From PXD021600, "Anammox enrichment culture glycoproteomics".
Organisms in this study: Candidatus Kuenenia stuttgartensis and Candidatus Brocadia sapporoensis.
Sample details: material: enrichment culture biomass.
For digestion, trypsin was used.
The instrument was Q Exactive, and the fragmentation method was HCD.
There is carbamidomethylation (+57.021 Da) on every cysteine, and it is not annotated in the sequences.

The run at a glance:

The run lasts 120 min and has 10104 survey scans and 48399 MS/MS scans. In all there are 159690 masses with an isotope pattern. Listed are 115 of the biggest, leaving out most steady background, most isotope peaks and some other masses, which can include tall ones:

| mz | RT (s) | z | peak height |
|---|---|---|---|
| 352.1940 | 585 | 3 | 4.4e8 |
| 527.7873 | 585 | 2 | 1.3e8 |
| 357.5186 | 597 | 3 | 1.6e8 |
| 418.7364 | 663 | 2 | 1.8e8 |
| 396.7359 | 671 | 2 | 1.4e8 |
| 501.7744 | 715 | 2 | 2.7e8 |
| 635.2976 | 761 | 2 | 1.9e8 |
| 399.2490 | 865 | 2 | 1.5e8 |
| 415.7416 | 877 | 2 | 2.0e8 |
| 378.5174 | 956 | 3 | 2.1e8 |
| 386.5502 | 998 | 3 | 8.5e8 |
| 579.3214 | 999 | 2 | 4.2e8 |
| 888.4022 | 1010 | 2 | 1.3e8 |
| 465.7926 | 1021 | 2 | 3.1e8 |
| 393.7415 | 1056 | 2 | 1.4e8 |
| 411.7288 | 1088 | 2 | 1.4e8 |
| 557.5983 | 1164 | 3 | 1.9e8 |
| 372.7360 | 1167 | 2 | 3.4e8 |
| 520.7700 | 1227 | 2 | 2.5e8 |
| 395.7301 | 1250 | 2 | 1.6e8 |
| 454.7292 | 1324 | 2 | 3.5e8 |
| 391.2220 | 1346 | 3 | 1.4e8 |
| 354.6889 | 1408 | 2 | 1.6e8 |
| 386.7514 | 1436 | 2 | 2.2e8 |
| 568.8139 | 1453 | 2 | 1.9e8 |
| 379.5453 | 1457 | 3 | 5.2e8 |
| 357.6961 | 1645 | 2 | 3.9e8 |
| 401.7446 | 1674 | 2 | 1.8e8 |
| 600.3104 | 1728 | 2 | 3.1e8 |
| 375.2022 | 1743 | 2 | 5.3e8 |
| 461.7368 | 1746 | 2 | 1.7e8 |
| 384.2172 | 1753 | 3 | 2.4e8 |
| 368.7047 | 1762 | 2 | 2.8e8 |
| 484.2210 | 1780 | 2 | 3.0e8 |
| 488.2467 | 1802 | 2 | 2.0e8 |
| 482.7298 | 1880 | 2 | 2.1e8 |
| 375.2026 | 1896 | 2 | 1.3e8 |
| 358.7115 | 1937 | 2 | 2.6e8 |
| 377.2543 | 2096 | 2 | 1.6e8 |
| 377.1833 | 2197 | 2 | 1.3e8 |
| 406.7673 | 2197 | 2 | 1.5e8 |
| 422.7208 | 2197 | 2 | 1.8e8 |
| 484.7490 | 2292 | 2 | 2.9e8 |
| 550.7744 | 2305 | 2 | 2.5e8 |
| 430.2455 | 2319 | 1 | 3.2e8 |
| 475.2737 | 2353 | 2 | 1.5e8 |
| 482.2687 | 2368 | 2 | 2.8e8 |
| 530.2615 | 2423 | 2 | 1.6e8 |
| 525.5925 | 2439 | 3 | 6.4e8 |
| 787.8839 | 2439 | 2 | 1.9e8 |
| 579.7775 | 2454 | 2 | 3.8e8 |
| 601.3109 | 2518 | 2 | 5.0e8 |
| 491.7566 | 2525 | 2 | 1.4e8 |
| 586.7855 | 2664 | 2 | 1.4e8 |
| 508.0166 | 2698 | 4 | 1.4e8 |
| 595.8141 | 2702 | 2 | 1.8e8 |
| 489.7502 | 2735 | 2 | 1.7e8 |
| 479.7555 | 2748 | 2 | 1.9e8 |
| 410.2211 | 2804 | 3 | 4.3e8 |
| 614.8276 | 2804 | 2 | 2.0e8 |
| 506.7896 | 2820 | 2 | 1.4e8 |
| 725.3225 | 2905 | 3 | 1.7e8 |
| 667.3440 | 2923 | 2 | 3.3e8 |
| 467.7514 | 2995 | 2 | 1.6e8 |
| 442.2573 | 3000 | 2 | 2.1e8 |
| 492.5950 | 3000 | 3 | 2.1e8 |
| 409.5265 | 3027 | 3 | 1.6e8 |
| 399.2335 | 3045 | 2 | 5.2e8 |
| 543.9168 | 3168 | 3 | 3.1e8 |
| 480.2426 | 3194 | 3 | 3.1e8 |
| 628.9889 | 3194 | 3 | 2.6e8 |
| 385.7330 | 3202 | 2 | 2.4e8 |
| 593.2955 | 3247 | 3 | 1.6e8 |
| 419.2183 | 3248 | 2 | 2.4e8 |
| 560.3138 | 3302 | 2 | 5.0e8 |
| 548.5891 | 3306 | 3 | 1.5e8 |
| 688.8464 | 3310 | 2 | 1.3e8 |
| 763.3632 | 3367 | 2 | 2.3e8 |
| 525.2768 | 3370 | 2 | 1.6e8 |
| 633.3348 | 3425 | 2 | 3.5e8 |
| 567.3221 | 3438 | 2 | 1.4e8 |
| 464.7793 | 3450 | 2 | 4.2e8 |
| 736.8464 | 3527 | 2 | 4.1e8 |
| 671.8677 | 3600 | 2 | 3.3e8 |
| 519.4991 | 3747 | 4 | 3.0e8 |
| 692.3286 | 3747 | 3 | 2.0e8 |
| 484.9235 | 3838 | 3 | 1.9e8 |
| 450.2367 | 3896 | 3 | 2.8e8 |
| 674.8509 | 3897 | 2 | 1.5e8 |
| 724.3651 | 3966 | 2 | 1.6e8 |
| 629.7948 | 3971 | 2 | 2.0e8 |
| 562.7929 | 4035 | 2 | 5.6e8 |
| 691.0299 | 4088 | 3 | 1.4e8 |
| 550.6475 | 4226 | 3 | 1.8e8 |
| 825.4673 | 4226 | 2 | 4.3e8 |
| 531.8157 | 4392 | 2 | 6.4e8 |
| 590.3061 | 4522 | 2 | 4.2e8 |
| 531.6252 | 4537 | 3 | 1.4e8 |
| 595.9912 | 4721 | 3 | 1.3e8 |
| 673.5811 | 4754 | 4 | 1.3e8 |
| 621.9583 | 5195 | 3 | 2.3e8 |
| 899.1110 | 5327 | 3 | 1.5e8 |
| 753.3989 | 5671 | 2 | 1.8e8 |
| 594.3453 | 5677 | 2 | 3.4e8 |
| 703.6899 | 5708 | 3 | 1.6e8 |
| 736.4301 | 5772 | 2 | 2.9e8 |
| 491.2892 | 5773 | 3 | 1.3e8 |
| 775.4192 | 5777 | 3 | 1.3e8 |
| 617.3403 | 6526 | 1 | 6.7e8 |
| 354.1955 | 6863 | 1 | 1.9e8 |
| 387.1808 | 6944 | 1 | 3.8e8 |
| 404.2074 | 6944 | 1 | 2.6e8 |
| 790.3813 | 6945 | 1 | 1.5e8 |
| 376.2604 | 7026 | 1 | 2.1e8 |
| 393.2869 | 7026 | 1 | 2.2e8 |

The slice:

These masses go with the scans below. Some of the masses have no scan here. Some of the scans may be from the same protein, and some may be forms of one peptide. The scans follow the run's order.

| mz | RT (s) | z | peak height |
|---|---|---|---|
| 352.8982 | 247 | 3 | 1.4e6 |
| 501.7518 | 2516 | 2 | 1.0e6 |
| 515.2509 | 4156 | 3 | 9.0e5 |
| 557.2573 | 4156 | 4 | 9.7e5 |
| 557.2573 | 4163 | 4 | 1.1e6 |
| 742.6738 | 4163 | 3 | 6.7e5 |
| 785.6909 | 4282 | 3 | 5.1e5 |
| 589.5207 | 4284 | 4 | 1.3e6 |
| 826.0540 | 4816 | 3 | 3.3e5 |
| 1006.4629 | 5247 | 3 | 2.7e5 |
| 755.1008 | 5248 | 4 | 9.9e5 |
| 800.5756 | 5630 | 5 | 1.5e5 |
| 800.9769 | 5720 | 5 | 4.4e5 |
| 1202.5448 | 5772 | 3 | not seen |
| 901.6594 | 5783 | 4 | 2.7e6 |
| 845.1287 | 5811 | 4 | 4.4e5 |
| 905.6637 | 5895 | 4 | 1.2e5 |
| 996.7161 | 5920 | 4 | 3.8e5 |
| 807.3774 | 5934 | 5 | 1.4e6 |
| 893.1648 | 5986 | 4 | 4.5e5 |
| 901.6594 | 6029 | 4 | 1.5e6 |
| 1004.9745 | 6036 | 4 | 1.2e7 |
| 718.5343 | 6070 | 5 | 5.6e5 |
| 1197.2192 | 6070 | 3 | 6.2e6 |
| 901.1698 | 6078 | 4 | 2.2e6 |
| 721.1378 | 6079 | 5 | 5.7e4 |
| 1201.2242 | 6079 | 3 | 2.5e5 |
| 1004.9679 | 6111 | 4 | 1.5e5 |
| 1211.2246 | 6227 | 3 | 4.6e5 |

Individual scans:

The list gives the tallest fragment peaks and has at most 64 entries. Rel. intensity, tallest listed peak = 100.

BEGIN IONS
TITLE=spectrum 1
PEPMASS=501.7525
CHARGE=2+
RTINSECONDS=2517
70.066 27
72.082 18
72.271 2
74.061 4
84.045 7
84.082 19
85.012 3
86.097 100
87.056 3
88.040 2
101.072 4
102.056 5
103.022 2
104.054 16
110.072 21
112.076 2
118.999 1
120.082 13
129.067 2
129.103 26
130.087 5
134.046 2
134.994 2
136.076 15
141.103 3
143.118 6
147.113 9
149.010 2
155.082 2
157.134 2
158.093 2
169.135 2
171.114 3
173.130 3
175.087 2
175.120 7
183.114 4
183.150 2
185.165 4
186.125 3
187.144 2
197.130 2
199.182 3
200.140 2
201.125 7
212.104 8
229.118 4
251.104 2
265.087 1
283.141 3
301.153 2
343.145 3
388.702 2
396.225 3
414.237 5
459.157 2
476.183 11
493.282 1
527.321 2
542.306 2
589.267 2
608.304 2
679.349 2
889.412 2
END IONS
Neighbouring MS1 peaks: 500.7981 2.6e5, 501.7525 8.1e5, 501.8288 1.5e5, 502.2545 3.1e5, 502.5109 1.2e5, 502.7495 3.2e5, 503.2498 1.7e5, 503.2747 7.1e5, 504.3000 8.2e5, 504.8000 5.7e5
Match: IDGKLPNMD [0.75]
From: Putative outer membrane protein (OMP) (KSMBR1_1628, Q1PZX1, Kuenenia stuttgartiensis), if the peptide is right
Annotated peaks:
ion	m/z
imm P	70.066
imm K-NH3	84.082
imm L/I	86.097
imm N	87.056
imm D	88.040
imm M	104.054
y1	134.046
int(GK)	186.125
a2	201.125
int(PN)	212.104
b2	229.118
y2	265.087
int(DGK)	301.153
int(PNM)	343.145
b4-H2O	396.225
b4	414.237
y4-NH3	459.157
y4	476.183
b5	527.321
y5	589.267
y8	889.412

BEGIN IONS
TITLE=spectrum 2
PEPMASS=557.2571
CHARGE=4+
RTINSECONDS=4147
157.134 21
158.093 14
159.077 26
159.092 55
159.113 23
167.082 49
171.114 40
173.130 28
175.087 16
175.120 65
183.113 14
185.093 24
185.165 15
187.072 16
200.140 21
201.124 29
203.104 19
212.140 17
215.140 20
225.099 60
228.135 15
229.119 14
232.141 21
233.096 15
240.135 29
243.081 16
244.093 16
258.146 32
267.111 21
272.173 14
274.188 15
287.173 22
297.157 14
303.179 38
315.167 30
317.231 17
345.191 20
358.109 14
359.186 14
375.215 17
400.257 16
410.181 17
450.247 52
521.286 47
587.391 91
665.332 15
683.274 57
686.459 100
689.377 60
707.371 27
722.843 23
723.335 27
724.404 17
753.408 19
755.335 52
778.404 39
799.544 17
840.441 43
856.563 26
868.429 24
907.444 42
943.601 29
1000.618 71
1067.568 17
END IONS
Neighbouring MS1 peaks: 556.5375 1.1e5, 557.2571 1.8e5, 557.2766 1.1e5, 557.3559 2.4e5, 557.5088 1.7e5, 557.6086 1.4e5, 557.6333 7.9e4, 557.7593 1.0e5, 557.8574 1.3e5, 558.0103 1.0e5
Match: SHGQTGDVGDLDHEAWAFAGR [0.99]
From: Putative outer membrane protein (OMP) (KSMBR1_1628, Q1PZX1, Kuenenia stuttgartiensis)
Annotated peaks:
ion	m/z
y1-NH3	158.093
imm W	159.092
y1	175.120
b2	225.099
y2	232.141
y3	303.179
b4	410.181
y4	450.247
y5	521.286
b7	683.274
y6	707.371
y13^2+	722.843
y7	778.404
y8	907.444

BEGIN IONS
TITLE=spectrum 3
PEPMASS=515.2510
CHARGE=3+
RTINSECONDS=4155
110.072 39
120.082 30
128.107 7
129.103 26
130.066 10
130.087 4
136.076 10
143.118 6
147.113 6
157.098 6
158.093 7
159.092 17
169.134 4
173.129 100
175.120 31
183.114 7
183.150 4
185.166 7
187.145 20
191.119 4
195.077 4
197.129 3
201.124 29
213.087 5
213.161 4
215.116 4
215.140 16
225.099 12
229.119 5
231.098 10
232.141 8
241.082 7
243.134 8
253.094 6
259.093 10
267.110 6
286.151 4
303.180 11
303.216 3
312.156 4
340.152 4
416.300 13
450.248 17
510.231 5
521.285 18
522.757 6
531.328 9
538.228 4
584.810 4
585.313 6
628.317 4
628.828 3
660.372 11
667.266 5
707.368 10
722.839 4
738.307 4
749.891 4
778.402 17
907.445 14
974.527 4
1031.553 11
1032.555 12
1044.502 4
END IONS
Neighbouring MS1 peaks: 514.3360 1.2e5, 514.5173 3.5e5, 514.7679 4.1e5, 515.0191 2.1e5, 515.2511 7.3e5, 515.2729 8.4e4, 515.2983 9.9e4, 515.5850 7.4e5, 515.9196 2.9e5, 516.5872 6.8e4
Compared with scan 2, this peptide measures about 682.27 Da lighter. The two peak together, so the shorter may have broken off the longer in the ion source. Shared peaks include that scan's y2, y3, y4, y5, y6, y7, y8 and y13^2+.
Match: VGDLDHEAWAFAGR [0.99]
From: Putative outer membrane protein (OMP) (KSMBR1_1628, Q1PZX1, Kuenenia stuttgartiensis)
Annotated peaks:
ion	m/z
imm H	110.072
imm F	120.082
a2	129.103
b2	157.098
y1-NH3	158.093
imm W	159.092
y1	175.120
y2-NH3	215.116
y2	232.141
y3-NH3	286.151
y3	303.180
y4	450.248
y5	521.285
y9^2+	522.757
y6	707.368
y13^2+	722.839
y7	778.402
y8	907.445
y9	1044.502

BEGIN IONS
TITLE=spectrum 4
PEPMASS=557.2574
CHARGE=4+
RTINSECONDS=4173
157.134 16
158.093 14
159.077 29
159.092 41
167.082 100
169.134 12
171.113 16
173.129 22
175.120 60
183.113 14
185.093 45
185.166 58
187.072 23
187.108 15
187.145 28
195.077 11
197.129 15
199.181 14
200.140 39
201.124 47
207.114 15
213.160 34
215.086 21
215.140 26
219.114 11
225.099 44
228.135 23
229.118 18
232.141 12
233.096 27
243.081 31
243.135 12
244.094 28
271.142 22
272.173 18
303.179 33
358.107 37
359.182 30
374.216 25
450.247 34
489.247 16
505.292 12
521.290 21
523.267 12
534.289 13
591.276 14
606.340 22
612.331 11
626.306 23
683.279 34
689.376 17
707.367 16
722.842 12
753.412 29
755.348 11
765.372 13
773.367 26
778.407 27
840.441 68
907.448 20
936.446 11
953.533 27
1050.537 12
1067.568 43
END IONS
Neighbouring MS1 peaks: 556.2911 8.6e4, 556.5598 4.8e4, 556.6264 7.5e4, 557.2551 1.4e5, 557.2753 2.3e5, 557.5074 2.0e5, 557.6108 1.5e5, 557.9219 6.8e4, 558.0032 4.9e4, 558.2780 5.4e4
The same precursor as scan 2 and at about the same time. The peaks in common include scan 2's y2, y3, y4, y5, y6, y7, y8 and y13^2+.
Match: SHGQTGDVGDLDHEAWAFAGR [0.99]
From: Putative outer membrane protein (OMP) (KSMBR1_1628, Q1PZX1, Kuenenia stuttgartiensis)
Annotated peaks:
ion	m/z
y1-NH3	158.093
imm W	159.092
y1	175.120
b2	225.099
y2	232.141
y3	303.179
y4	450.247
y5	521.290
b7	683.279
y6	707.367
y13^2+	722.842
y7	778.407
y8	907.448

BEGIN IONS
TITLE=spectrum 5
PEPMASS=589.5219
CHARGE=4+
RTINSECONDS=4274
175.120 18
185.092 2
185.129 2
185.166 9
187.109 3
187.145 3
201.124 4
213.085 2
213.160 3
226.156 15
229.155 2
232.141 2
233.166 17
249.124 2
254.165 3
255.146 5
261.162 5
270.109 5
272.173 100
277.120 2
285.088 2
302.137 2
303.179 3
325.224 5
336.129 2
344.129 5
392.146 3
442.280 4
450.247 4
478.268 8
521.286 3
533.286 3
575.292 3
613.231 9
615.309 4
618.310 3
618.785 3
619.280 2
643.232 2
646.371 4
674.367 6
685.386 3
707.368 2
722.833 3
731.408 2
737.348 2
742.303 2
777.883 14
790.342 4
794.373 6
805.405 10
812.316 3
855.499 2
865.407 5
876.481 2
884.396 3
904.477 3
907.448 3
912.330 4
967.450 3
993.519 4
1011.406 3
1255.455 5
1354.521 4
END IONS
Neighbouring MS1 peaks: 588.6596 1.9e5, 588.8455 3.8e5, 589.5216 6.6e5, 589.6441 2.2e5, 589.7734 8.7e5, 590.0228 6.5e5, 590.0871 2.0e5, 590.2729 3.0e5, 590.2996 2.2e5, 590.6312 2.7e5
Against scan 4, the neutral mass is about 129.06 Da heavier. Recurring here: that scan's y1, y2, y3, y4, y5, y6, y8 and y13^2+.
Match: ESHGQTGDVGDLDHEAWAFAGR [0.90]
From: Putative outer membrane protein (OMP) (KSMBR1_1628, Q1PZX1, Kuenenia stuttgartiensis)
Annotated peaks:
ion	m/z
y1	175.120
y2	232.141
y3	303.179
b3-H2O	336.129
y4	450.247
y5	521.286
y6	707.368
y13^2+	722.833
b8	812.316
y8	907.448

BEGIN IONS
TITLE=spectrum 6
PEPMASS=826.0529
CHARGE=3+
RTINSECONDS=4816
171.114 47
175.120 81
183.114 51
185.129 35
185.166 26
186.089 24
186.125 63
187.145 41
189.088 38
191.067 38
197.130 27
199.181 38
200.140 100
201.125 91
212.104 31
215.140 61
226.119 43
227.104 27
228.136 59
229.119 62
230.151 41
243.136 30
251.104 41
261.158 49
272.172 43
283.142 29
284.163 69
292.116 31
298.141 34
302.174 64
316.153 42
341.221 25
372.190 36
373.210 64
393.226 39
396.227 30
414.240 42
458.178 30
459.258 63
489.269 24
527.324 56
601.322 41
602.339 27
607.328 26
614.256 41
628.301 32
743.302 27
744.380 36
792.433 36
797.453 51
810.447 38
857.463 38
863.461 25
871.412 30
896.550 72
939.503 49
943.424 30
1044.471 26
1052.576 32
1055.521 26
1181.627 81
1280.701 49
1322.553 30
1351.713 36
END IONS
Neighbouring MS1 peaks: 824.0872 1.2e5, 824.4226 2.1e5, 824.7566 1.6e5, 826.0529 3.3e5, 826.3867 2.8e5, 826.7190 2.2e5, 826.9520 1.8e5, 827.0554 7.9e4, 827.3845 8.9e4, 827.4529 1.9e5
Match: IDGKLPNMDAVDYTLESHGQTGD [0.90]
From: Putative outer membrane protein (OMP) (KSMBR1_1628, Q1PZX1, Kuenenia stuttgartiensis)
Annotated peaks:
ion	m/z
y2	191.067
a2	201.125
b2	229.119
y3	292.116
b4-H2O	396.227
b4	414.240
b5	527.324
y6	614.256
y9	943.424
y10	1044.471
b10	1055.521
y12	1322.553

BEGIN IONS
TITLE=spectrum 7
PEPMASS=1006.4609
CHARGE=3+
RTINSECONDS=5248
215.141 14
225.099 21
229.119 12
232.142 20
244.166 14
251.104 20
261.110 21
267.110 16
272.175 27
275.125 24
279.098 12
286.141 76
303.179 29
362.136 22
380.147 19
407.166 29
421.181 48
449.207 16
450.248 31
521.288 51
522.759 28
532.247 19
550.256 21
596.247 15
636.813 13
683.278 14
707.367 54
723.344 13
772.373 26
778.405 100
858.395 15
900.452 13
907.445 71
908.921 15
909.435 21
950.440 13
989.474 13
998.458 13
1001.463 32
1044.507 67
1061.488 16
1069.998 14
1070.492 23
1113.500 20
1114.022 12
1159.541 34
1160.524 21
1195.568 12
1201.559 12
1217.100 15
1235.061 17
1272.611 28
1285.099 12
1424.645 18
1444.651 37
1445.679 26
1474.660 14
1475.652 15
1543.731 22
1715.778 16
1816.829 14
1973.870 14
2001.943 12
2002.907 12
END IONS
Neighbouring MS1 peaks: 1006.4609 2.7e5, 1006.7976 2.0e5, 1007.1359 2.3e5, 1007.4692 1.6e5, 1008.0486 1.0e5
Compared with scan 5, this peptide measures about 662.30 Da heavier. Recurring here: that scan's y2, y3, y4, y5, y6 and y8.
Match: AVDYTLESHGQTGDVGDLDHEAWAFAGR [0.99]
From: Putative outer membrane protein (OMP) (KSMBR1_1628, Q1PZX1, Kuenenia stuttgartiensis)
Annotated peaks:
ion	m/z
int(TL)	215.141
int(SH)	225.099
int(DL)	229.119
y2	232.142
int(DY-CO)	251.104
int(HE)	267.110
int(DY)	279.098
b3	286.141
y3	303.179
int(DYT-H2O)	362.136
int(DYT)	380.147
b4	449.207
y4	450.248
y5	521.288
y9^2+	522.759
b5-H2O	532.247
b5	550.256
y11^2+	636.813
y6	707.367
y14^2+	772.373
y7	778.405
y16^2+	858.395
y8	907.445
y17^2+	908.921
b9-H2O	998.458
y19^2+	1001.463
y9	1044.507
y20-NH3^2+	1061.488
y20^2+	1069.998
y20^2+ M+1	1070.492
y21^2+	1113.500
y10	1159.541
b11	1201.559
y11	1272.611
y24^2+	1285.099
y13	1444.651
b14	1474.660
b14 M+1	1475.652
y14	1543.731
y16	1715.778
y17	1816.829
b19	1973.870
y19	2001.943

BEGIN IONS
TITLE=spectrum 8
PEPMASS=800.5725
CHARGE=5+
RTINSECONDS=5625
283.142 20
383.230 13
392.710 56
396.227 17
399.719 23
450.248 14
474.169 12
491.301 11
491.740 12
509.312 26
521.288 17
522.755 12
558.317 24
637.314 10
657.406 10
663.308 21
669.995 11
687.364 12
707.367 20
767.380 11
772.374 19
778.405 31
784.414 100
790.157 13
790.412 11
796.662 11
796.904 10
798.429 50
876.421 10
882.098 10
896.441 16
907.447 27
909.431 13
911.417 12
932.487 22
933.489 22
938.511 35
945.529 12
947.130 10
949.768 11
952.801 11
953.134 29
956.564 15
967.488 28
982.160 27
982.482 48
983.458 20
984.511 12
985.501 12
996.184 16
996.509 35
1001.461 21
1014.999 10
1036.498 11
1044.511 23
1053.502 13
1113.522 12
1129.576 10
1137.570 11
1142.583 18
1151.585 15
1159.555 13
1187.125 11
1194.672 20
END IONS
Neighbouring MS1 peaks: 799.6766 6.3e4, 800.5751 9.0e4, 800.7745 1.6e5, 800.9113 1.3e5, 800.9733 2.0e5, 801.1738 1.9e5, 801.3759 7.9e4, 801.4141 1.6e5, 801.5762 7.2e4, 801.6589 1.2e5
Match: ID(-18.01)GKLPNM(+15.99)DAVDYTLESHGQTGDVGDLDHEAWAFAGR [0.35]
From: Putative outer membrane protein (OMP) (KSMBR1_1628, Q1PZX1, Kuenenia stuttgartiensis), if the peptide is right
Annotated peaks:
ion	m/z
int(D(-18.01)GK)	283.142
b4	396.227
y4	450.248
int(PNM(+15.99)D)	474.169
b5-H2O	491.301
b9^2+	491.740
b5	509.312
y5	521.288
y9^2+	522.755
y6	707.367
y14^2+	772.374
y7	778.405
y8	907.447
y25^3+	911.417
y26^3+	949.768
b9	982.482
y19^2+	1001.461
b10-NH3	1036.498
y9	1044.511
b10	1053.502
y21^2+	1113.522
y10	1159.555

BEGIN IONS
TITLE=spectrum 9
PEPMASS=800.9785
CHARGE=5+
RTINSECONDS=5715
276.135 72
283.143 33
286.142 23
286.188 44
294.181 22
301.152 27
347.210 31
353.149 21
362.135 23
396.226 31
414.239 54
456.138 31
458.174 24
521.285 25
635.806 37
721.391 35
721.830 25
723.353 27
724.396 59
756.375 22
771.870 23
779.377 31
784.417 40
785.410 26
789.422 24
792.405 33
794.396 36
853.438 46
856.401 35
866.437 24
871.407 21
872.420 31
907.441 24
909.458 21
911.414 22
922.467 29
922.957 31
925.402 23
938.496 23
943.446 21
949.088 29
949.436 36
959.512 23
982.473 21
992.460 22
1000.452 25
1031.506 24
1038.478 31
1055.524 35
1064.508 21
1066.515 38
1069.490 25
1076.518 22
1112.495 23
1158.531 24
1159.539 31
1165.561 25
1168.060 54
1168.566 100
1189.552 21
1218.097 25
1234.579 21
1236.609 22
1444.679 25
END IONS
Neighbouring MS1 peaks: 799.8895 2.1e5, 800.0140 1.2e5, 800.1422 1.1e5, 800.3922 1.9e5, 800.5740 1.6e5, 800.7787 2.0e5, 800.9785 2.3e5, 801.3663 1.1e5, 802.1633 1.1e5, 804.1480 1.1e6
Compared with scan 7, this peptide measures about 983.50 Da heavier. Shared peaks include scan 7's y5, y8, y10 and y13.
Match: IDGKLPNMDAVDYTLESHGQTGDVGDLDHEAWAFAGR [0.90]
From: Putative outer membrane protein (OMP) (KSMBR1_1628, Q1PZX1, Kuenenia stuttgartiensis)
Annotated peaks:
ion	m/z
int(FAG)	276.135
b3	286.142
int(DGK)	301.152
b4-H2O	396.226
b4	414.239
int(PNMD)	458.174
y5	521.285
b7-NH3	721.391
y8	907.441
y25^3+	911.414
b17-H2O^2+	922.957
y19-H2O^2+	992.460
b10-NH3	1038.478
b10	1055.524
y10	1159.539
y23^2+	1234.579
y13	1444.679

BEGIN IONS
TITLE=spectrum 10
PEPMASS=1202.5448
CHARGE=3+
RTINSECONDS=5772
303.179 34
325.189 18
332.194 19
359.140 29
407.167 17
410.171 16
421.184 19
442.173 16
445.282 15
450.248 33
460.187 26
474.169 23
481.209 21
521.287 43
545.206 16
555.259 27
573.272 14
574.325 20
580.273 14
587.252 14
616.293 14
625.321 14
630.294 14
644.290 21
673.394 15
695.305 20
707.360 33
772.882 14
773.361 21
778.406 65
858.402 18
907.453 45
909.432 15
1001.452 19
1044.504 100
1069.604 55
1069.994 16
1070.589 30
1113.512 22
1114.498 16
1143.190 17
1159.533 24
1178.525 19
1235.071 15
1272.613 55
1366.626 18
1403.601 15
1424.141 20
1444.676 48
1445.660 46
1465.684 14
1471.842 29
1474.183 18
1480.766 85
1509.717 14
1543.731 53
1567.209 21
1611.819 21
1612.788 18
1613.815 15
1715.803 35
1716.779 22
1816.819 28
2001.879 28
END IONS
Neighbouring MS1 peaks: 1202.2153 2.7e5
Match: LPNM(+15.99)DAVDYTLESHGQTGDVGDLDHEAWAFAGR picked at isotope +2 [0.98]
From: Putative outer membrane protein (OMP) (KSMBR1_1628, Q1PZX1, Kuenenia stuttgartiensis)
Annotated peaks:
ion	m/z
y3	303.179
b3	325.189
int(PNM(+15.99))	359.140
y4	450.248
int(PNM(+15.99)D)	474.169
int(DLDH)	481.209
y5	521.287
int(PNM(+15.99)DA)	545.206
y10^2+	580.273
b5	587.252
y6	707.360
y7	778.406
y16^2+	858.402
y8	907.453
y19^2+	1001.452
y9	1044.504
y20^2+	1069.994
y21^2+	1113.512
y10	1159.533
y11	1272.613
y25^2+	1366.626
y26^2+	1424.141
y13	1444.676
y14	1543.731
y16	1715.803
y17	1816.819
y19	2001.879

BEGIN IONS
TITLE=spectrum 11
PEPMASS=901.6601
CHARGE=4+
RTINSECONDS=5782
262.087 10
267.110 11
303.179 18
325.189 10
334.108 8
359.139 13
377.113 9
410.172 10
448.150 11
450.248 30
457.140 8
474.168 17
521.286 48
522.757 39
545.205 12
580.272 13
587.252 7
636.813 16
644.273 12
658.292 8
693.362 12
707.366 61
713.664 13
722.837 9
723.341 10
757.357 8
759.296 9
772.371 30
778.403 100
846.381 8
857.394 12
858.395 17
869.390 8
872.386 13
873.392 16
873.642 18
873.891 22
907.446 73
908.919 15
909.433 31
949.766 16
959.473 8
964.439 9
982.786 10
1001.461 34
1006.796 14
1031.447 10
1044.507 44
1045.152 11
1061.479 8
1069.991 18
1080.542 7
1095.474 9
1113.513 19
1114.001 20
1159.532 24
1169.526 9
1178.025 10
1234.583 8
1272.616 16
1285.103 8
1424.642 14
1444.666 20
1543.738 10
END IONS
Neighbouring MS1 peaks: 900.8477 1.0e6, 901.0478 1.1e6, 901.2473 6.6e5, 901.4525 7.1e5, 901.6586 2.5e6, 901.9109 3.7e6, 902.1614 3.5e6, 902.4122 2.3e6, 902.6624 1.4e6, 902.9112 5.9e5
Relative to scan 9, the neutral mass is about 397.24 Da lighter. Shared peaks include that scan's y5, y8, y10 and y13. Shifted by that mass: that scan's b10 to 658.292 (b6 here).
Match: LPNM(+15.99)DAVDYTLESHGQTGDVGDLDHEAWAFAGR [0.99]
From: Putative outer membrane protein (OMP) (KSMBR1_1628, Q1PZX1, Kuenenia stuttgartiensis)
Annotated peaks:
ion	m/z
int(NM(+15.99))	262.087
int(HE)	267.110
y3	303.179
b3	325.189
int(M(+15.99)DA)	334.108
int(PNM(+15.99))	359.139
int(NM(+15.99)D)	377.113
int(NM(+15.99)DA)	448.150
y4	450.248
int(PNM(+15.99)D)	474.168
y5	521.286
y9^2+	522.757
int(PNM(+15.99)DA)	545.205
y10^2+	580.272
b5	587.252
y11^2+	636.813
int(PNM(+15.99)DAV)	644.273
b6	658.292
b7-CH4SO	693.362
y6	707.366
y20^3+	713.664
y13^2+	722.837
y13^2+ M+1	723.341
b7	757.357
y14^2+	772.371
y7	778.403
y16^2+	858.395
b8	872.386
y32^4+	873.392
y32^4+ M+1	873.642
y32^4+ M+2	873.891
y8	907.446
y17^2+	908.919
y26^3+	949.766
b18-H2O^2+	964.439
y27^3+	982.786
y19^2+	1001.461
y9	1044.507
y20-NH3^2+	1061.479
y20^2+	1069.991
y21^2+	1113.513
y10	1159.532
y22-NH3^2+	1169.526
y22^2+	1178.025
y11	1272.616
y24^2+	1285.103
y13	1444.666
y14	1543.738

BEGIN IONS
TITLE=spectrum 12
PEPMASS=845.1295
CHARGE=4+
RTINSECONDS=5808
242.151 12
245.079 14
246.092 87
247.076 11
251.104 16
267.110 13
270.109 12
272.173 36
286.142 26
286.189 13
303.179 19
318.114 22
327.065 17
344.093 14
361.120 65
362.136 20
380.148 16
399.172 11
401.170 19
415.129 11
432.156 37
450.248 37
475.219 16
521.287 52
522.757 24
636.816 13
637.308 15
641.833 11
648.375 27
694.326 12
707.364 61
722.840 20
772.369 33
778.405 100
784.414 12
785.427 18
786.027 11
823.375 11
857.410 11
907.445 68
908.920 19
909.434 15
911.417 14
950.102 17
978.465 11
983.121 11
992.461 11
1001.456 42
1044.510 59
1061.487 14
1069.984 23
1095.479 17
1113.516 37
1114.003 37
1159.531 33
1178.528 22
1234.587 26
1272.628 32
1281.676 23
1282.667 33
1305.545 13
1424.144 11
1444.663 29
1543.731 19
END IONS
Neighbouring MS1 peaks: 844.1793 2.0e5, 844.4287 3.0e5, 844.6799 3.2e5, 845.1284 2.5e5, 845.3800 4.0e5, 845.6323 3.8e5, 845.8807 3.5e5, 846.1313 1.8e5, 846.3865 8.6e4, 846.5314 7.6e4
Relative to scan 7, this peptide measures about 360.13 Da heavier. The peaks in common include scan 7's y11^2+, y13, y14, y14^2+, y17^2+, y19^2+, y20^2+ and y21^2+.
Match: NMDAVDYTLESHGQTGDVGDLDHEAWAFAGR [0.99]
From: Putative outer membrane protein (OMP) (KSMBR1_1628, Q1PZX1, Kuenenia stuttgartiensis)
Annotated peaks:
ion	m/z
b2	246.092
int(MD)	247.076
int(HE)	267.110
int(DAV)	286.142
y3	303.179
int(MDA)	318.114
b3-NH3	344.093
b3	361.120
int(DYT-H2O)	362.136
int(DYT)	380.148
int(DAVD)	401.170
b4-NH3	415.129
b4	432.156
y4	450.248
y5	521.287
y9^2+	522.757
y11^2+	636.816
y12^2+	694.326
y6	707.364
y13^2+	722.840
y14^2+	772.369
y7	778.405
y23^3+	823.375
y8	907.445
y17^2+	908.920
y25^3+	911.417
y19-H2O^2+	992.461
y19^2+	1001.456
y9	1044.510
y20-NH3^2+	1061.487
y20^2+	1069.984
y21^2+	1113.516
y10	1159.531
y23^2+	1234.587
y11	1272.628
y26^2+	1424.144
y13	1444.663
y14	1543.731

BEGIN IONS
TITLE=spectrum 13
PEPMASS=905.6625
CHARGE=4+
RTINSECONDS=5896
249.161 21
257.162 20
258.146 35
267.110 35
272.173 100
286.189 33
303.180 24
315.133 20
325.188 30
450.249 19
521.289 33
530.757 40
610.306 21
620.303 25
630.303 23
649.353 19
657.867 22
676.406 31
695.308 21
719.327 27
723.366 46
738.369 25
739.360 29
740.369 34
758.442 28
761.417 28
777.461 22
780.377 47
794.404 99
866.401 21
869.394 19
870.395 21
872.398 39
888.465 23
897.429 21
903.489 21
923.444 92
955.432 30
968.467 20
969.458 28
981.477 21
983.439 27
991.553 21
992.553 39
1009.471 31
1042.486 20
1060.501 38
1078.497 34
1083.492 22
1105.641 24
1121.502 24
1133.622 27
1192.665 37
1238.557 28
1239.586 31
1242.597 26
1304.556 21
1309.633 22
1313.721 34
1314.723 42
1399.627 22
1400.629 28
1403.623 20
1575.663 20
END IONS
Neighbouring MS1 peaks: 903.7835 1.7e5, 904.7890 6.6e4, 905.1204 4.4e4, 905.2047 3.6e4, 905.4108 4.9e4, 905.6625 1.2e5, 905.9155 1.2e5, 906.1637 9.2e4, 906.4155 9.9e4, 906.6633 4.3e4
Match: LPNM(+15.99)DAVDYTLESHGQTGDVGDLDHEAW(+15.99)AFAGR [0.40]
From: Putative outer membrane protein (OMP) (KSMBR1_1628, Q1PZX1, Kuenenia stuttgartiensis), if the peptide is right
Annotated peaks:
ion	m/z
y3	303.180
b3	325.188
y4	450.249
y5	521.289
y9^2+	530.757
y6	723.366
b7-H2O	739.360
y14^2+	780.377
y7	794.404
y16^2+	866.401
b8	872.398
y8	923.444
y19^2+	1009.471
y9-H2O	1042.486
y9	1060.501
y21^2+	1121.502
y23^2+	1242.597
y12	1403.623

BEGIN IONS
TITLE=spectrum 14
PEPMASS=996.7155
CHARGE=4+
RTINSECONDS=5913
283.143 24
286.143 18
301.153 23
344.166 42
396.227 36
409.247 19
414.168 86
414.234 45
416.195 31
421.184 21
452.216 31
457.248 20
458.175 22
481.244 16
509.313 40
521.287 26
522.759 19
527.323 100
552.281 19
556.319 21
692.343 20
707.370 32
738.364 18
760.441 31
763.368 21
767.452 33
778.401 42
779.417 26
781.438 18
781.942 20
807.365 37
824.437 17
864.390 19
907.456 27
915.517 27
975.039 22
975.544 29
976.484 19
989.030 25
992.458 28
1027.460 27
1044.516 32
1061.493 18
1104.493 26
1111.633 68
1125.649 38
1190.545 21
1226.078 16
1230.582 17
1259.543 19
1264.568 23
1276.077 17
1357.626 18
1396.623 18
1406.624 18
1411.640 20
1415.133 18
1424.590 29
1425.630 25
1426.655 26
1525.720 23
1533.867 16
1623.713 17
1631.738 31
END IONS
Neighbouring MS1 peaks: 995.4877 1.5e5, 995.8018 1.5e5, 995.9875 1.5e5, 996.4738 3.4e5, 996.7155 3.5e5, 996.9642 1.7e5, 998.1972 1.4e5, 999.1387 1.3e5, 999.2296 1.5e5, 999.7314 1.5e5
Match: IDGKLPNMDAVDYTLESHGQ(-17.03)TGDVGDLDHEAWAFAGR [0.25]; else IDGKLPN(-17.03)MDAVDYTLESHGQTGDVGDLDHEAWAFAGR [0.05]
Too few site-determining ions to place the modification firmly.
From: Putative outer membrane protein (OMP) (KSMBR1_1628, Q1PZX1, Kuenenia stuttgartiensis), if the peptide is right
Annotated peaks, taking the likeliest candidate:
ion	m/z
b3	286.143
int(DGK)	301.153
b4-H2O	396.227
b4	414.234
int(PNMD)	458.175
b5-H2O	509.313
y5	521.287
y9^2+	522.759
b5	527.323
y6	707.370
y14-H2O^2+	763.368
y7	778.401
y8	907.456
precursor-NH3^4+	992.458
y9-NH3	1027.460
y9	1044.516
y20^2+	1061.493
y23^2+	1226.078
y26-H2O^2+	1406.624
y13-H2O	1426.655
y14-H2O	1525.720
y30^2+	1623.713

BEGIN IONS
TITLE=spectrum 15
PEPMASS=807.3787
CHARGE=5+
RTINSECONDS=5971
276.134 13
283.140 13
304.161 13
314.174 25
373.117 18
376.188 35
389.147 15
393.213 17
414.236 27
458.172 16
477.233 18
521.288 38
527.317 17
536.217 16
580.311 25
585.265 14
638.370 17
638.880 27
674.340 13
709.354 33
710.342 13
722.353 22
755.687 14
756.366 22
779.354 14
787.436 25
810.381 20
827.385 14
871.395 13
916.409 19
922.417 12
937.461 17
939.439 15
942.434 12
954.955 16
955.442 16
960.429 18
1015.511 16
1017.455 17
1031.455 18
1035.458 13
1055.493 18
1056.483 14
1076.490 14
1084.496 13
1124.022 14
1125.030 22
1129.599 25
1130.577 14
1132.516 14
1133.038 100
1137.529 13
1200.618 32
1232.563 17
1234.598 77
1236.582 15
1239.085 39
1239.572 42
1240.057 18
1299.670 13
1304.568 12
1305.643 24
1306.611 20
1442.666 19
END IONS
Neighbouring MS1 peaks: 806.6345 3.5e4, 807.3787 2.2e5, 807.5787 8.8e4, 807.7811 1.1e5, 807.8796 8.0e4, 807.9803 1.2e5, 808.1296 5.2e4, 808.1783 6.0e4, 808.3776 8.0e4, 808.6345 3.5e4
Match: IDGKLPNMDAVDYTLESHGQTGDVGDLDHEAW(+31.99)AFAGR [0.40]
From: Putative outer membrane protein (OMP) (KSMBR1_1628, Q1PZX1, Kuenenia stuttgartiensis), if the peptide is right
Annotated peaks:
ion	m/z
b4	414.236
y5	521.288
b5	527.317
y14-H2O^2+	779.354
y7	810.381
y17-NH3^2+	916.409
y8-NH3	922.417
y8	939.439
y26^3+	960.429
y19^2+	1017.455
y9	1076.490
b20-NH3^2+	1084.496

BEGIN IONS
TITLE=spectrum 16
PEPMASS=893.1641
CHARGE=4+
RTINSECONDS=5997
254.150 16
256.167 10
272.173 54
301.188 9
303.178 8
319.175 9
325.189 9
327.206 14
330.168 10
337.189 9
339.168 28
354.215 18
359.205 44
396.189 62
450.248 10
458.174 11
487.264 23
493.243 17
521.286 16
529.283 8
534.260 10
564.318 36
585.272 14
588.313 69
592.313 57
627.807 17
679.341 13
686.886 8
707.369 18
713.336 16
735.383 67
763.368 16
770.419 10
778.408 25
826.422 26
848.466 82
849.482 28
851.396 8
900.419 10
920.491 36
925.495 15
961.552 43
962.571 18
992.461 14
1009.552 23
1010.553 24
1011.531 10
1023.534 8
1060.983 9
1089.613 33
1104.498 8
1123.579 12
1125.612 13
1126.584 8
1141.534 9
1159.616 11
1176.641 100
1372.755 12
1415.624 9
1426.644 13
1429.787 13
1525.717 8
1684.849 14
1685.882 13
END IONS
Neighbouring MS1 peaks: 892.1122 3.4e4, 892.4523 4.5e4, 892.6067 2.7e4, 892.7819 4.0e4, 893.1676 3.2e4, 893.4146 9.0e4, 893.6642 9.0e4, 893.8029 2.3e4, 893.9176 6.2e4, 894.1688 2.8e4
Match: LPNMDAVDYTLESHGQTGDVGDLD(-18.01)HEAWAFAGR [0.30]; else LPNMDAVDYTLESHGQTGDVGDLDHE(-18.01)AWAFAGR [0.05]
Too few site-determining ions to place the modification firmly.
From: Putative outer membrane protein (OMP) (KSMBR1_1628, Q1PZX1, Kuenenia stuttgartiensis), if the peptide is right
Annotated peaks, taking the likeliest candidate:
ion	m/z
y3	303.178
b3	325.189
y4	450.248
y5	521.286
y11^2+	627.807
y6	707.369
y14^2+	763.368
y7	778.408
y19^2+	992.461
y20^2+	1060.983
y21^2+	1104.498
y10	1141.534
y13	1426.644
y14	1525.717

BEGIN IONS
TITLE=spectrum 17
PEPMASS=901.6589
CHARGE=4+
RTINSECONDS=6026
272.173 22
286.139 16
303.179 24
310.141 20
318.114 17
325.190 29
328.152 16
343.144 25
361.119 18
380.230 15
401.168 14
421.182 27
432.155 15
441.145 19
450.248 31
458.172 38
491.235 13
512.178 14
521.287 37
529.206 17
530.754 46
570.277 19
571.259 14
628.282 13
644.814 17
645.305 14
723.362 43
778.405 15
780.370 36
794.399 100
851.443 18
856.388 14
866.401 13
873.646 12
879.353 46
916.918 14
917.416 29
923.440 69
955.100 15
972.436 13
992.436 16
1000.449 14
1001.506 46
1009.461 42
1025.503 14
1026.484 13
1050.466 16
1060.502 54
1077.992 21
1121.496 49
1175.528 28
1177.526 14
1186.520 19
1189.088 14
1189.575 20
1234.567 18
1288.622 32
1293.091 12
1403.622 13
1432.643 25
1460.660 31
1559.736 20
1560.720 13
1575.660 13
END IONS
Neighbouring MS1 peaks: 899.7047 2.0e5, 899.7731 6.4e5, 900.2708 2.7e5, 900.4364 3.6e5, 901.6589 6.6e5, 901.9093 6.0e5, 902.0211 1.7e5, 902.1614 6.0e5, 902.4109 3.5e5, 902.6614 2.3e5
Same precursor as scan 11, but 4 min later. A modification may sit on another residue here, which would move the fragments between the two sites. Shared peaks include that scan's b3, y3, y4 and y5.
Match: LPNMDAVDYTLESHGQTGDVGDLDHEAW(+15.99)AFAGR [0.99]
From: Putative outer membrane protein (OMP) (KSMBR1_1628, Q1PZX1, Kuenenia stuttgartiensis)
Annotated peaks:
ion	m/z
int(DAV)	286.139
y3	303.179
int(MDA)	318.114
b3	325.190
int(PNM)	343.144
int(NMD)	361.119
int(DAVD)	401.168
int(NMDA)	432.155
y4	450.248
int(PNMD)	458.172
y5	521.287
y9^2+	530.754
b5	571.259
int(PNMDAV)	628.282
y11^2+	644.814
y6	723.362
y14^2+	780.370
y7	794.399
b8	856.388
y16^2+	866.401
y17^2+	916.918
y17^2+ M+1	917.416
y8	923.440
y26^3+	955.100
y18-NH3^2+	972.436
y19-H2O^2+	1000.449
y19^2+	1009.461
y9	1060.502
y20^2+	1077.992
y21^2+	1121.496
y10	1175.528
y22-NH3^2+	1177.526
y11	1288.622
y24^2+	1293.091
y12	1403.622
b13-NH3	1432.643
y13	1460.660
y14	1559.736

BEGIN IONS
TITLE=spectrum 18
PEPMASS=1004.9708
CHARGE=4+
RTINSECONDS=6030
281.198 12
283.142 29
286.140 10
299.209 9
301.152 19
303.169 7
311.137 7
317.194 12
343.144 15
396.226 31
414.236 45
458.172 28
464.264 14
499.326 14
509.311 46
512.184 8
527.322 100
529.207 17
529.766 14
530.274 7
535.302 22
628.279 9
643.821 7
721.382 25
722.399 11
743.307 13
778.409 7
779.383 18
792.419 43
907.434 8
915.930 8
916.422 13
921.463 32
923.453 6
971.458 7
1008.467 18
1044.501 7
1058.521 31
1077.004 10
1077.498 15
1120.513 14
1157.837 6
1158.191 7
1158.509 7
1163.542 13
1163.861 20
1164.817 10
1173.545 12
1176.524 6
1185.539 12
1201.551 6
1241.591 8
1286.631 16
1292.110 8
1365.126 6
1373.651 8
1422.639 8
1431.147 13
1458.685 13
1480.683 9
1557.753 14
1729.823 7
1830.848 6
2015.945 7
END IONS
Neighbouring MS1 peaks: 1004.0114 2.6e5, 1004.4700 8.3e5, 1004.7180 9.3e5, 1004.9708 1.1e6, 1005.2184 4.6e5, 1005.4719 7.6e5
Compared with scan 9, this peptide measures about 16.00 Da heavier. The peaks in common include scan 9's b3, b4 and y8.
Match: IDGKLPNM(+15.99)DAVDYTLESHGQTGDVGDLDHEAWAFAGR [0.60]
From: Putative outer membrane protein (OMP) (KSMBR1_1628, Q1PZX1, Kuenenia stuttgartiensis), if the peptide is right
Annotated peaks:
ion	m/z
b3	286.140
int(GKL)	299.209
int(DGK)	301.152
b4-H2O	396.226
b4	414.236
a5	499.326
b5-H2O	509.311
b5	527.322
b7-NH3	721.382
y7	778.409
y8	907.434
b18^2+	1008.467
y9	1044.501
b18	2015.945

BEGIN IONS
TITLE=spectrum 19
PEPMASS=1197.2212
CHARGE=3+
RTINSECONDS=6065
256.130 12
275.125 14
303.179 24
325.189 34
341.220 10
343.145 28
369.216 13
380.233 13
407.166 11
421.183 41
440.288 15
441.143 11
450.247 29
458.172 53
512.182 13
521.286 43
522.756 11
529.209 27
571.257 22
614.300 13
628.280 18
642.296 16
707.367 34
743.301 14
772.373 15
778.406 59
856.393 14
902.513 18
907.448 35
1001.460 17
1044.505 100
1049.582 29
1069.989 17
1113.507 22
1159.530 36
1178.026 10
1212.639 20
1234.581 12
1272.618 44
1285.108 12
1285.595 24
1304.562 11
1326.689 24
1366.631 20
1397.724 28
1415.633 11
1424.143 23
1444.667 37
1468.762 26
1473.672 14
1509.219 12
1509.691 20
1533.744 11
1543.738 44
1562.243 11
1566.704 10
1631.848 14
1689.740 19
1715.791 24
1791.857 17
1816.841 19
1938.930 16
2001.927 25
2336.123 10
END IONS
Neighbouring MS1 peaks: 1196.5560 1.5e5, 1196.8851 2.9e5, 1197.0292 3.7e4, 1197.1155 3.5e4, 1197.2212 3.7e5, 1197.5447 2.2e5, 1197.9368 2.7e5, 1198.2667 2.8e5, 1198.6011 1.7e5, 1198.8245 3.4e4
Match: LPNMDAVDYTLESHGQTGDVGDLDHEAWAFAGR picked at isotope +2 [0.99]
From: Putative outer membrane protein (OMP) (KSMBR1_1628, Q1PZX1, Kuenenia stuttgartiensis)
Annotated peaks:
ion	m/z
y3	303.179
b3	325.189
int(PNM)	343.145
y4	450.247
int(PNMD)	458.172
y5	521.286
y9^2+	522.756
int(PNMDA)	529.209
b5	571.257
a6	614.300
int(PNMDAV)	628.280
b6	642.296
y6	707.367
y14^2+	772.373
y7	778.406
b8	856.393
y8	907.448
y19^2+	1001.460
y9	1044.505
y20^2+	1069.989
y21^2+	1113.507
y10	1159.530
y22^2+	1178.026
y23^2+	1234.581
y11	1272.618
y24^2+	1285.108
y25^2+	1366.631
y26-NH3^2+	1415.633
y26^2+	1424.143
y13	1444.667
y27^2+	1473.672
y14	1543.738
y29^2+	1566.704
y16	1715.791
y17	1816.841
y19	2001.927

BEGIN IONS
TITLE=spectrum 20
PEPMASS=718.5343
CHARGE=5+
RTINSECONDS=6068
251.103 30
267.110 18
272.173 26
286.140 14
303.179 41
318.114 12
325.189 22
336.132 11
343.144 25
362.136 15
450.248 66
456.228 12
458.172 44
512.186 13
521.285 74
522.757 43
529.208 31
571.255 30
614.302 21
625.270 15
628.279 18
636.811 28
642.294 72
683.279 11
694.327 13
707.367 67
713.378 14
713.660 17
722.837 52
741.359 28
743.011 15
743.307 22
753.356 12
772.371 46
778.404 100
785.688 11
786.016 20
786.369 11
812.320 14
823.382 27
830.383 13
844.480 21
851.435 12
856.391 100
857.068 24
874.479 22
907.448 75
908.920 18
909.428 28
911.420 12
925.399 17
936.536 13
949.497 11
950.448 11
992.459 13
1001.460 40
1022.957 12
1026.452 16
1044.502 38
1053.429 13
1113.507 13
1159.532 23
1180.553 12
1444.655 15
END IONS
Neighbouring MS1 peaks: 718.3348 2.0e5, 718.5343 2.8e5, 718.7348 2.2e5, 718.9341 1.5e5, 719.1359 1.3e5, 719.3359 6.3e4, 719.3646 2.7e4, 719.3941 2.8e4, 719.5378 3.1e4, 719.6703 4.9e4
Match: LPNMDAVDYTLESHGQTGDVGDLDHEAWAFAGR picked at isotope +1 [0.99]
From: Putative outer membrane protein (OMP) (KSMBR1_1628, Q1PZX1, Kuenenia stuttgartiensis)
Annotated peaks:
ion	m/z
int(HE)	267.110
int(DAV)	286.140
y3	303.179
int(MDA)	318.114
b3	325.189
int(PNM)	343.144
y4	450.248
b4	456.228
int(PNMD)	458.172
y5	521.285
y9^2+	522.757
int(PNMDA)	529.208
b5	571.255
a6	614.302
b6-NH3	625.270
int(PNMDAV)	628.279
y11^2+	636.811
b6	642.294
y12^2+	694.327
y6	707.367
y20^3+	713.660
y13^2+	722.837
b7	741.359
y14^2+	772.371
y7	778.404
y22^3+	785.688
y22^3+ M+1	786.016
y23^3+	823.382
b8	856.391
y24^3+	857.068
y8	907.448
y17^2+	908.920
y17^2+ M+1	909.428
y25^3+	911.420
y19-H2O^2+	992.459
y19^2+	1001.460
b19^2+	1022.957
y9	1044.502
y21^2+	1113.507
y10	1159.532
y13	1444.655

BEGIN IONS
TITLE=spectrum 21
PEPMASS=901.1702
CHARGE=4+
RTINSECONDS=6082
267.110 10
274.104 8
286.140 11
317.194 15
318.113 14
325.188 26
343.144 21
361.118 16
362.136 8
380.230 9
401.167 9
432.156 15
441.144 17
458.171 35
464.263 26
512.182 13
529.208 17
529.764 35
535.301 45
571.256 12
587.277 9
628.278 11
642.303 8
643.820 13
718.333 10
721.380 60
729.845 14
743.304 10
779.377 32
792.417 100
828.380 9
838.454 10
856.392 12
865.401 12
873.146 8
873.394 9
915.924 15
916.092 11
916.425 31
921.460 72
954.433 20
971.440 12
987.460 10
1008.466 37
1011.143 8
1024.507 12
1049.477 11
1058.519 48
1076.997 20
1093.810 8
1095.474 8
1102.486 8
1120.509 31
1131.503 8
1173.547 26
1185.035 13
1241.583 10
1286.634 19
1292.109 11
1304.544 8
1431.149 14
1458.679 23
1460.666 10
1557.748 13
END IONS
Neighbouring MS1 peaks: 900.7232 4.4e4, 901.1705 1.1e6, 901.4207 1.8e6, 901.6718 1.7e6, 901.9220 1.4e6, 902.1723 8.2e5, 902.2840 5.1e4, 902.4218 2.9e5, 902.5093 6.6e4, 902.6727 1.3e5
Against scan 17, the neutral mass is about 1.95 Da lighter. Shared peaks include scan 17's b3, b5 and b8. Shifted by that mass, divided by the ion's charge: scan 17's y9^2+ to 529.764, y10 to 1173.547, y13 to 1458.679, y14 to 1557.748, y14^2+ to 779.377.
Match: LPNMDAVDYTLESHGQTGDVGDLDHEAWAFAGR(+14.02) [0.85]
From: Putative outer membrane protein (OMP) (KSMBR1_1628, Q1PZX1, Kuenenia stuttgartiensis)
Annotated peaks:
ion	m/z
int(HE)	267.110
int(TGD)	274.104
int(DAV)	286.140
y3	317.194
int(MDA)	318.113
b3	325.188
int(PNM)	343.144
int(NMD)	361.118
int(DAVD)	401.167
int(NMDA)	432.156
int(PNMD)	458.171
y4	464.263
int(PNMDA)	529.208
y9^2+	529.764
y5	535.301
b5	571.256
y10^2+	587.277
int(PNMDAV)	628.278
y11^2+	643.820
y20^3+	718.333
y6	721.380
y13^2+	729.845
y14^2+	779.377
y7	792.417
y15-NH3^2+	828.380
b8	856.392
y16^2+	865.401
y17^2+	915.924
y25^3+	916.092
y25^3+ M+1	916.425
y8	921.460
y26^3+	954.433
y18-NH3^2+	971.440
y27^3+	987.460
y19^2+	1008.466
y28^3+	1011.143
y29^3+	1049.477
y9	1058.519
y20^2+	1076.997
b10-H2O	1102.486
b10	1120.509
y10	1173.547
y22^2+	1185.035
y23^2+	1241.583
y11	1286.634
y24^2+	1292.109
y26^2+	1431.149
y13	1458.679
y14	1557.748

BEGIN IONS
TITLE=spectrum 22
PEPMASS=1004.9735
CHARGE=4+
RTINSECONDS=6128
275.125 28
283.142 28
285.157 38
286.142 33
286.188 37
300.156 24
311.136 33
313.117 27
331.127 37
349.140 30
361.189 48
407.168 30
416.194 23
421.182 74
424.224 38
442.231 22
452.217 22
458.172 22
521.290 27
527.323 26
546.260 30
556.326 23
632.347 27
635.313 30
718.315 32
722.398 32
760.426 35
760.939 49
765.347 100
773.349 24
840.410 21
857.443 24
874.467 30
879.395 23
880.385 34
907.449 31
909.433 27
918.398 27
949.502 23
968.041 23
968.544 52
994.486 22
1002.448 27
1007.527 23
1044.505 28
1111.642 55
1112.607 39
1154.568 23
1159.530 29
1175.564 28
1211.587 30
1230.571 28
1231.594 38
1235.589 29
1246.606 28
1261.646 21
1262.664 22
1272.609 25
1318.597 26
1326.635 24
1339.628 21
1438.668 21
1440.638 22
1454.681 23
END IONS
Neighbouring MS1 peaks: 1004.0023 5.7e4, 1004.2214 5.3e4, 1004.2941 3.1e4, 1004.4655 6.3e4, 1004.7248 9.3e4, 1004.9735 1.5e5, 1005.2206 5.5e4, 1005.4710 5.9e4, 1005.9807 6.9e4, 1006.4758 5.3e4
Compared with scan 9, this peptide measures about 16.01 Da heavier. Recurring here: scan 9's b3, y5, y8 and y10.
Match: IDGKLPNM(+15.99)DAVDYTLESHGQTGDVGDLDHEAWAFAGR [0.60]
From: Putative outer membrane protein (OMP) (KSMBR1_1628, Q1PZX1, Kuenenia stuttgartiensis), if the peptide is right
Annotated peaks:
ion	m/z
b3	286.142
y5	521.290
b5	527.323
y8	907.449
b10-CH4SO	1007.527
y9	1044.505
y10	1159.530
y11	1272.609
precursor^3+	1339.628

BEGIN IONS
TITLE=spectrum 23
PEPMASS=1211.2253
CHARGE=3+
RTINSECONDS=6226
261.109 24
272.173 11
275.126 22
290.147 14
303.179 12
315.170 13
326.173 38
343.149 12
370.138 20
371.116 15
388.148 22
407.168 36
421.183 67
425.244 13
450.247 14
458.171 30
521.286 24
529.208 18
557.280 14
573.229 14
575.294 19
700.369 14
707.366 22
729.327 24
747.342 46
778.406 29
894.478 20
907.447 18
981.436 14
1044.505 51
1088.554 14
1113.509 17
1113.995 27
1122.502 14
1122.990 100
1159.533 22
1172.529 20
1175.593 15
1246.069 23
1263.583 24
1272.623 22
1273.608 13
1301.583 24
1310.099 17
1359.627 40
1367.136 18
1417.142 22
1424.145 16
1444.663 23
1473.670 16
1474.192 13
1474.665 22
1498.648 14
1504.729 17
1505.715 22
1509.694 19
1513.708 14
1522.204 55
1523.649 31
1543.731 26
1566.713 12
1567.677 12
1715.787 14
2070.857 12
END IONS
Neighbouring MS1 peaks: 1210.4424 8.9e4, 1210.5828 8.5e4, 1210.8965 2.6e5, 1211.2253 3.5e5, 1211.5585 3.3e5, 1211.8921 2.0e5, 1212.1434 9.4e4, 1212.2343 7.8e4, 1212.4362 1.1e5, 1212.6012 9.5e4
Match: not identified

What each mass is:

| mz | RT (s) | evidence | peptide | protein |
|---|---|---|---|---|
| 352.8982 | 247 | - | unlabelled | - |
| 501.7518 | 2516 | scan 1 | IDGKLPNMD (uncertain) | Putative outer membrane protein (OMP) (Q1PZX1), if the peptide is right |
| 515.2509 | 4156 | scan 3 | VGDLDHEAWAFAGR | Putative outer membrane protein (OMP) (Q1PZX1) |
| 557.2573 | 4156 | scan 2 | SHGQTGDVGDLDHEAWAFAGR | Putative outer membrane protein (OMP) (Q1PZX1) |
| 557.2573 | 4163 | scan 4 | SHGQTGDVGDLDHEAWAFAGR | Putative outer membrane protein (OMP) (Q1PZX1) |
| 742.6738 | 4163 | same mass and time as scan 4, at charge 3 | SHGQTGDVGDLDHEAWAFAGR | Putative outer membrane protein (OMP) (Q1PZX1) |
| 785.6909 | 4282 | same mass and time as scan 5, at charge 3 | ESHGQTGDVGDLDHEAWAFAGR | Putative outer membrane protein (OMP) (Q1PZX1) |
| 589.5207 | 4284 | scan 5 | ESHGQTGDVGDLDHEAWAFAGR | Putative outer membrane protein (OMP) (Q1PZX1) |
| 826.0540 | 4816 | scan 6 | IDGKLPNMDAVDYTLESHGQTGD | Putative outer membrane protein (OMP) (Q1PZX1) |
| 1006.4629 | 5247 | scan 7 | AVDYTLESHGQTGDVGDLDHEAWAFAGR | Putative outer membrane protein (OMP) (Q1PZX1) |
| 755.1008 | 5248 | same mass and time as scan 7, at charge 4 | AVDYTLESHGQTGDVGDLDHEAWAFAGR | Putative outer membrane protein (OMP) (Q1PZX1) |
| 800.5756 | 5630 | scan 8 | ID(-18.01)GKLPNM(+15.99)DAVDYTLESHGQTGDVGDLDHEAWAFAGR (only a guess) | Putative outer membrane protein (OMP) (Q1PZX1), if the peptide is right |
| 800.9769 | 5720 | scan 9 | IDGKLPNMDAVDYTLESHGQTGDVGDLDHEAWAFAGR | Putative outer membrane protein (OMP) (Q1PZX1) |
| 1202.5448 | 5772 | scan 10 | LPNM(+15.99)DAVDYTLESHGQTGDVGDLDHEAWAFAGR picked at isotope +2 | Putative outer membrane protein (OMP) (Q1PZX1) |
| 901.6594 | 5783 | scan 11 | LPNM(+15.99)DAVDYTLESHGQTGDVGDLDHEAWAFAGR | Putative outer membrane protein (OMP) (Q1PZX1) |
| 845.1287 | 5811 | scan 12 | NMDAVDYTLESHGQTGDVGDLDHEAWAFAGR | Putative outer membrane protein (OMP) (Q1PZX1) |
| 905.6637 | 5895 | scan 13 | LPNM(+15.99)DAVDYTLESHGQTGDVGDLDHEAW(+15.99)AFAGR (only a guess) | Putative outer membrane protein (OMP) (Q1PZX1), if the peptide is right |
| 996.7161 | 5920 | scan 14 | IDGKLPNMDAVDYTLESHGQ(-17.03)TGDVGDLDHEAWAFAGR (only a guess) | Putative outer membrane protein (OMP) (Q1PZX1), if the peptide is right |
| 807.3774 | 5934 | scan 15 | IDGKLPNMDAVDYTLESHGQTGDVGDLDHEAW(+31.99)AFAGR (only a guess) | Putative outer membrane protein (OMP) (Q1PZX1), if the peptide is right |
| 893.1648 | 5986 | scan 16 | LPNMDAVDYTLESHGQTGDVGDLD(-18.01)HEAWAFAGR (only a guess) | Putative outer membrane protein (OMP) (Q1PZX1), if the peptide is right |
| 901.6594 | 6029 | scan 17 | LPNMDAVDYTLESHGQTGDVGDLDHEAW(+15.99)AFAGR | Putative outer membrane protein (OMP) (Q1PZX1) |
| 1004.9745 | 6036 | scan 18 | IDGKLPNM(+15.99)DAVDYTLESHGQTGDVGDLDHEAWAFAGR (uncertain) | Putative outer membrane protein (OMP) (Q1PZX1), if the peptide is right |
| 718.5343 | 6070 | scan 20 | LPNMDAVDYTLESHGQTGDVGDLDHEAWAFAGR picked at isotope +1 | Putative outer membrane protein (OMP) (Q1PZX1) |
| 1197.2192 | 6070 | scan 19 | LPNMDAVDYTLESHGQTGDVGDLDHEAWAFAGR picked at isotope +2 | Putative outer membrane protein (OMP) (Q1PZX1) |
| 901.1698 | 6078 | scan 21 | LPNMDAVDYTLESHGQTGDVGDLDHEAWAFAGR(+14.02) | Putative outer membrane protein (OMP) (Q1PZX1) |
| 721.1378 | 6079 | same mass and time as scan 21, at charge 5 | LPNMDAVDYTLESHGQTGDVGDLDHEAWAFAGR(+14.02) | Putative outer membrane protein (OMP) (Q1PZX1) |
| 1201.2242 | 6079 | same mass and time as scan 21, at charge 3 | LPNMDAVDYTLESHGQTGDVGDLDHEAWAFAGR(+14.02) | Putative outer membrane protein (OMP) (Q1PZX1) |
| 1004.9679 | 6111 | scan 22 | IDGKLPNM(+15.99)DAVDYTLESHGQTGDVGDLDHEAWAFAGR (uncertain) | Putative outer membrane protein (OMP) (Q1PZX1), if the peptide is right |
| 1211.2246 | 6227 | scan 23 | unlabelled | - |

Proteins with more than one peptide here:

- Scans 2, 3, 4, 5, 6, 7, 9, 10, 11, 12, 17, 19, 20 and 21: 8 peptides of Putative outer membrane protein (OMP) (KSMBR1_1628, Q1PZX1, Kuenenia stuttgartiensis). These scans cover residues 355-391 of its 556 residues. Scans 1, 8, 13, 14, 15, 16, 18 and 22 may belong here too.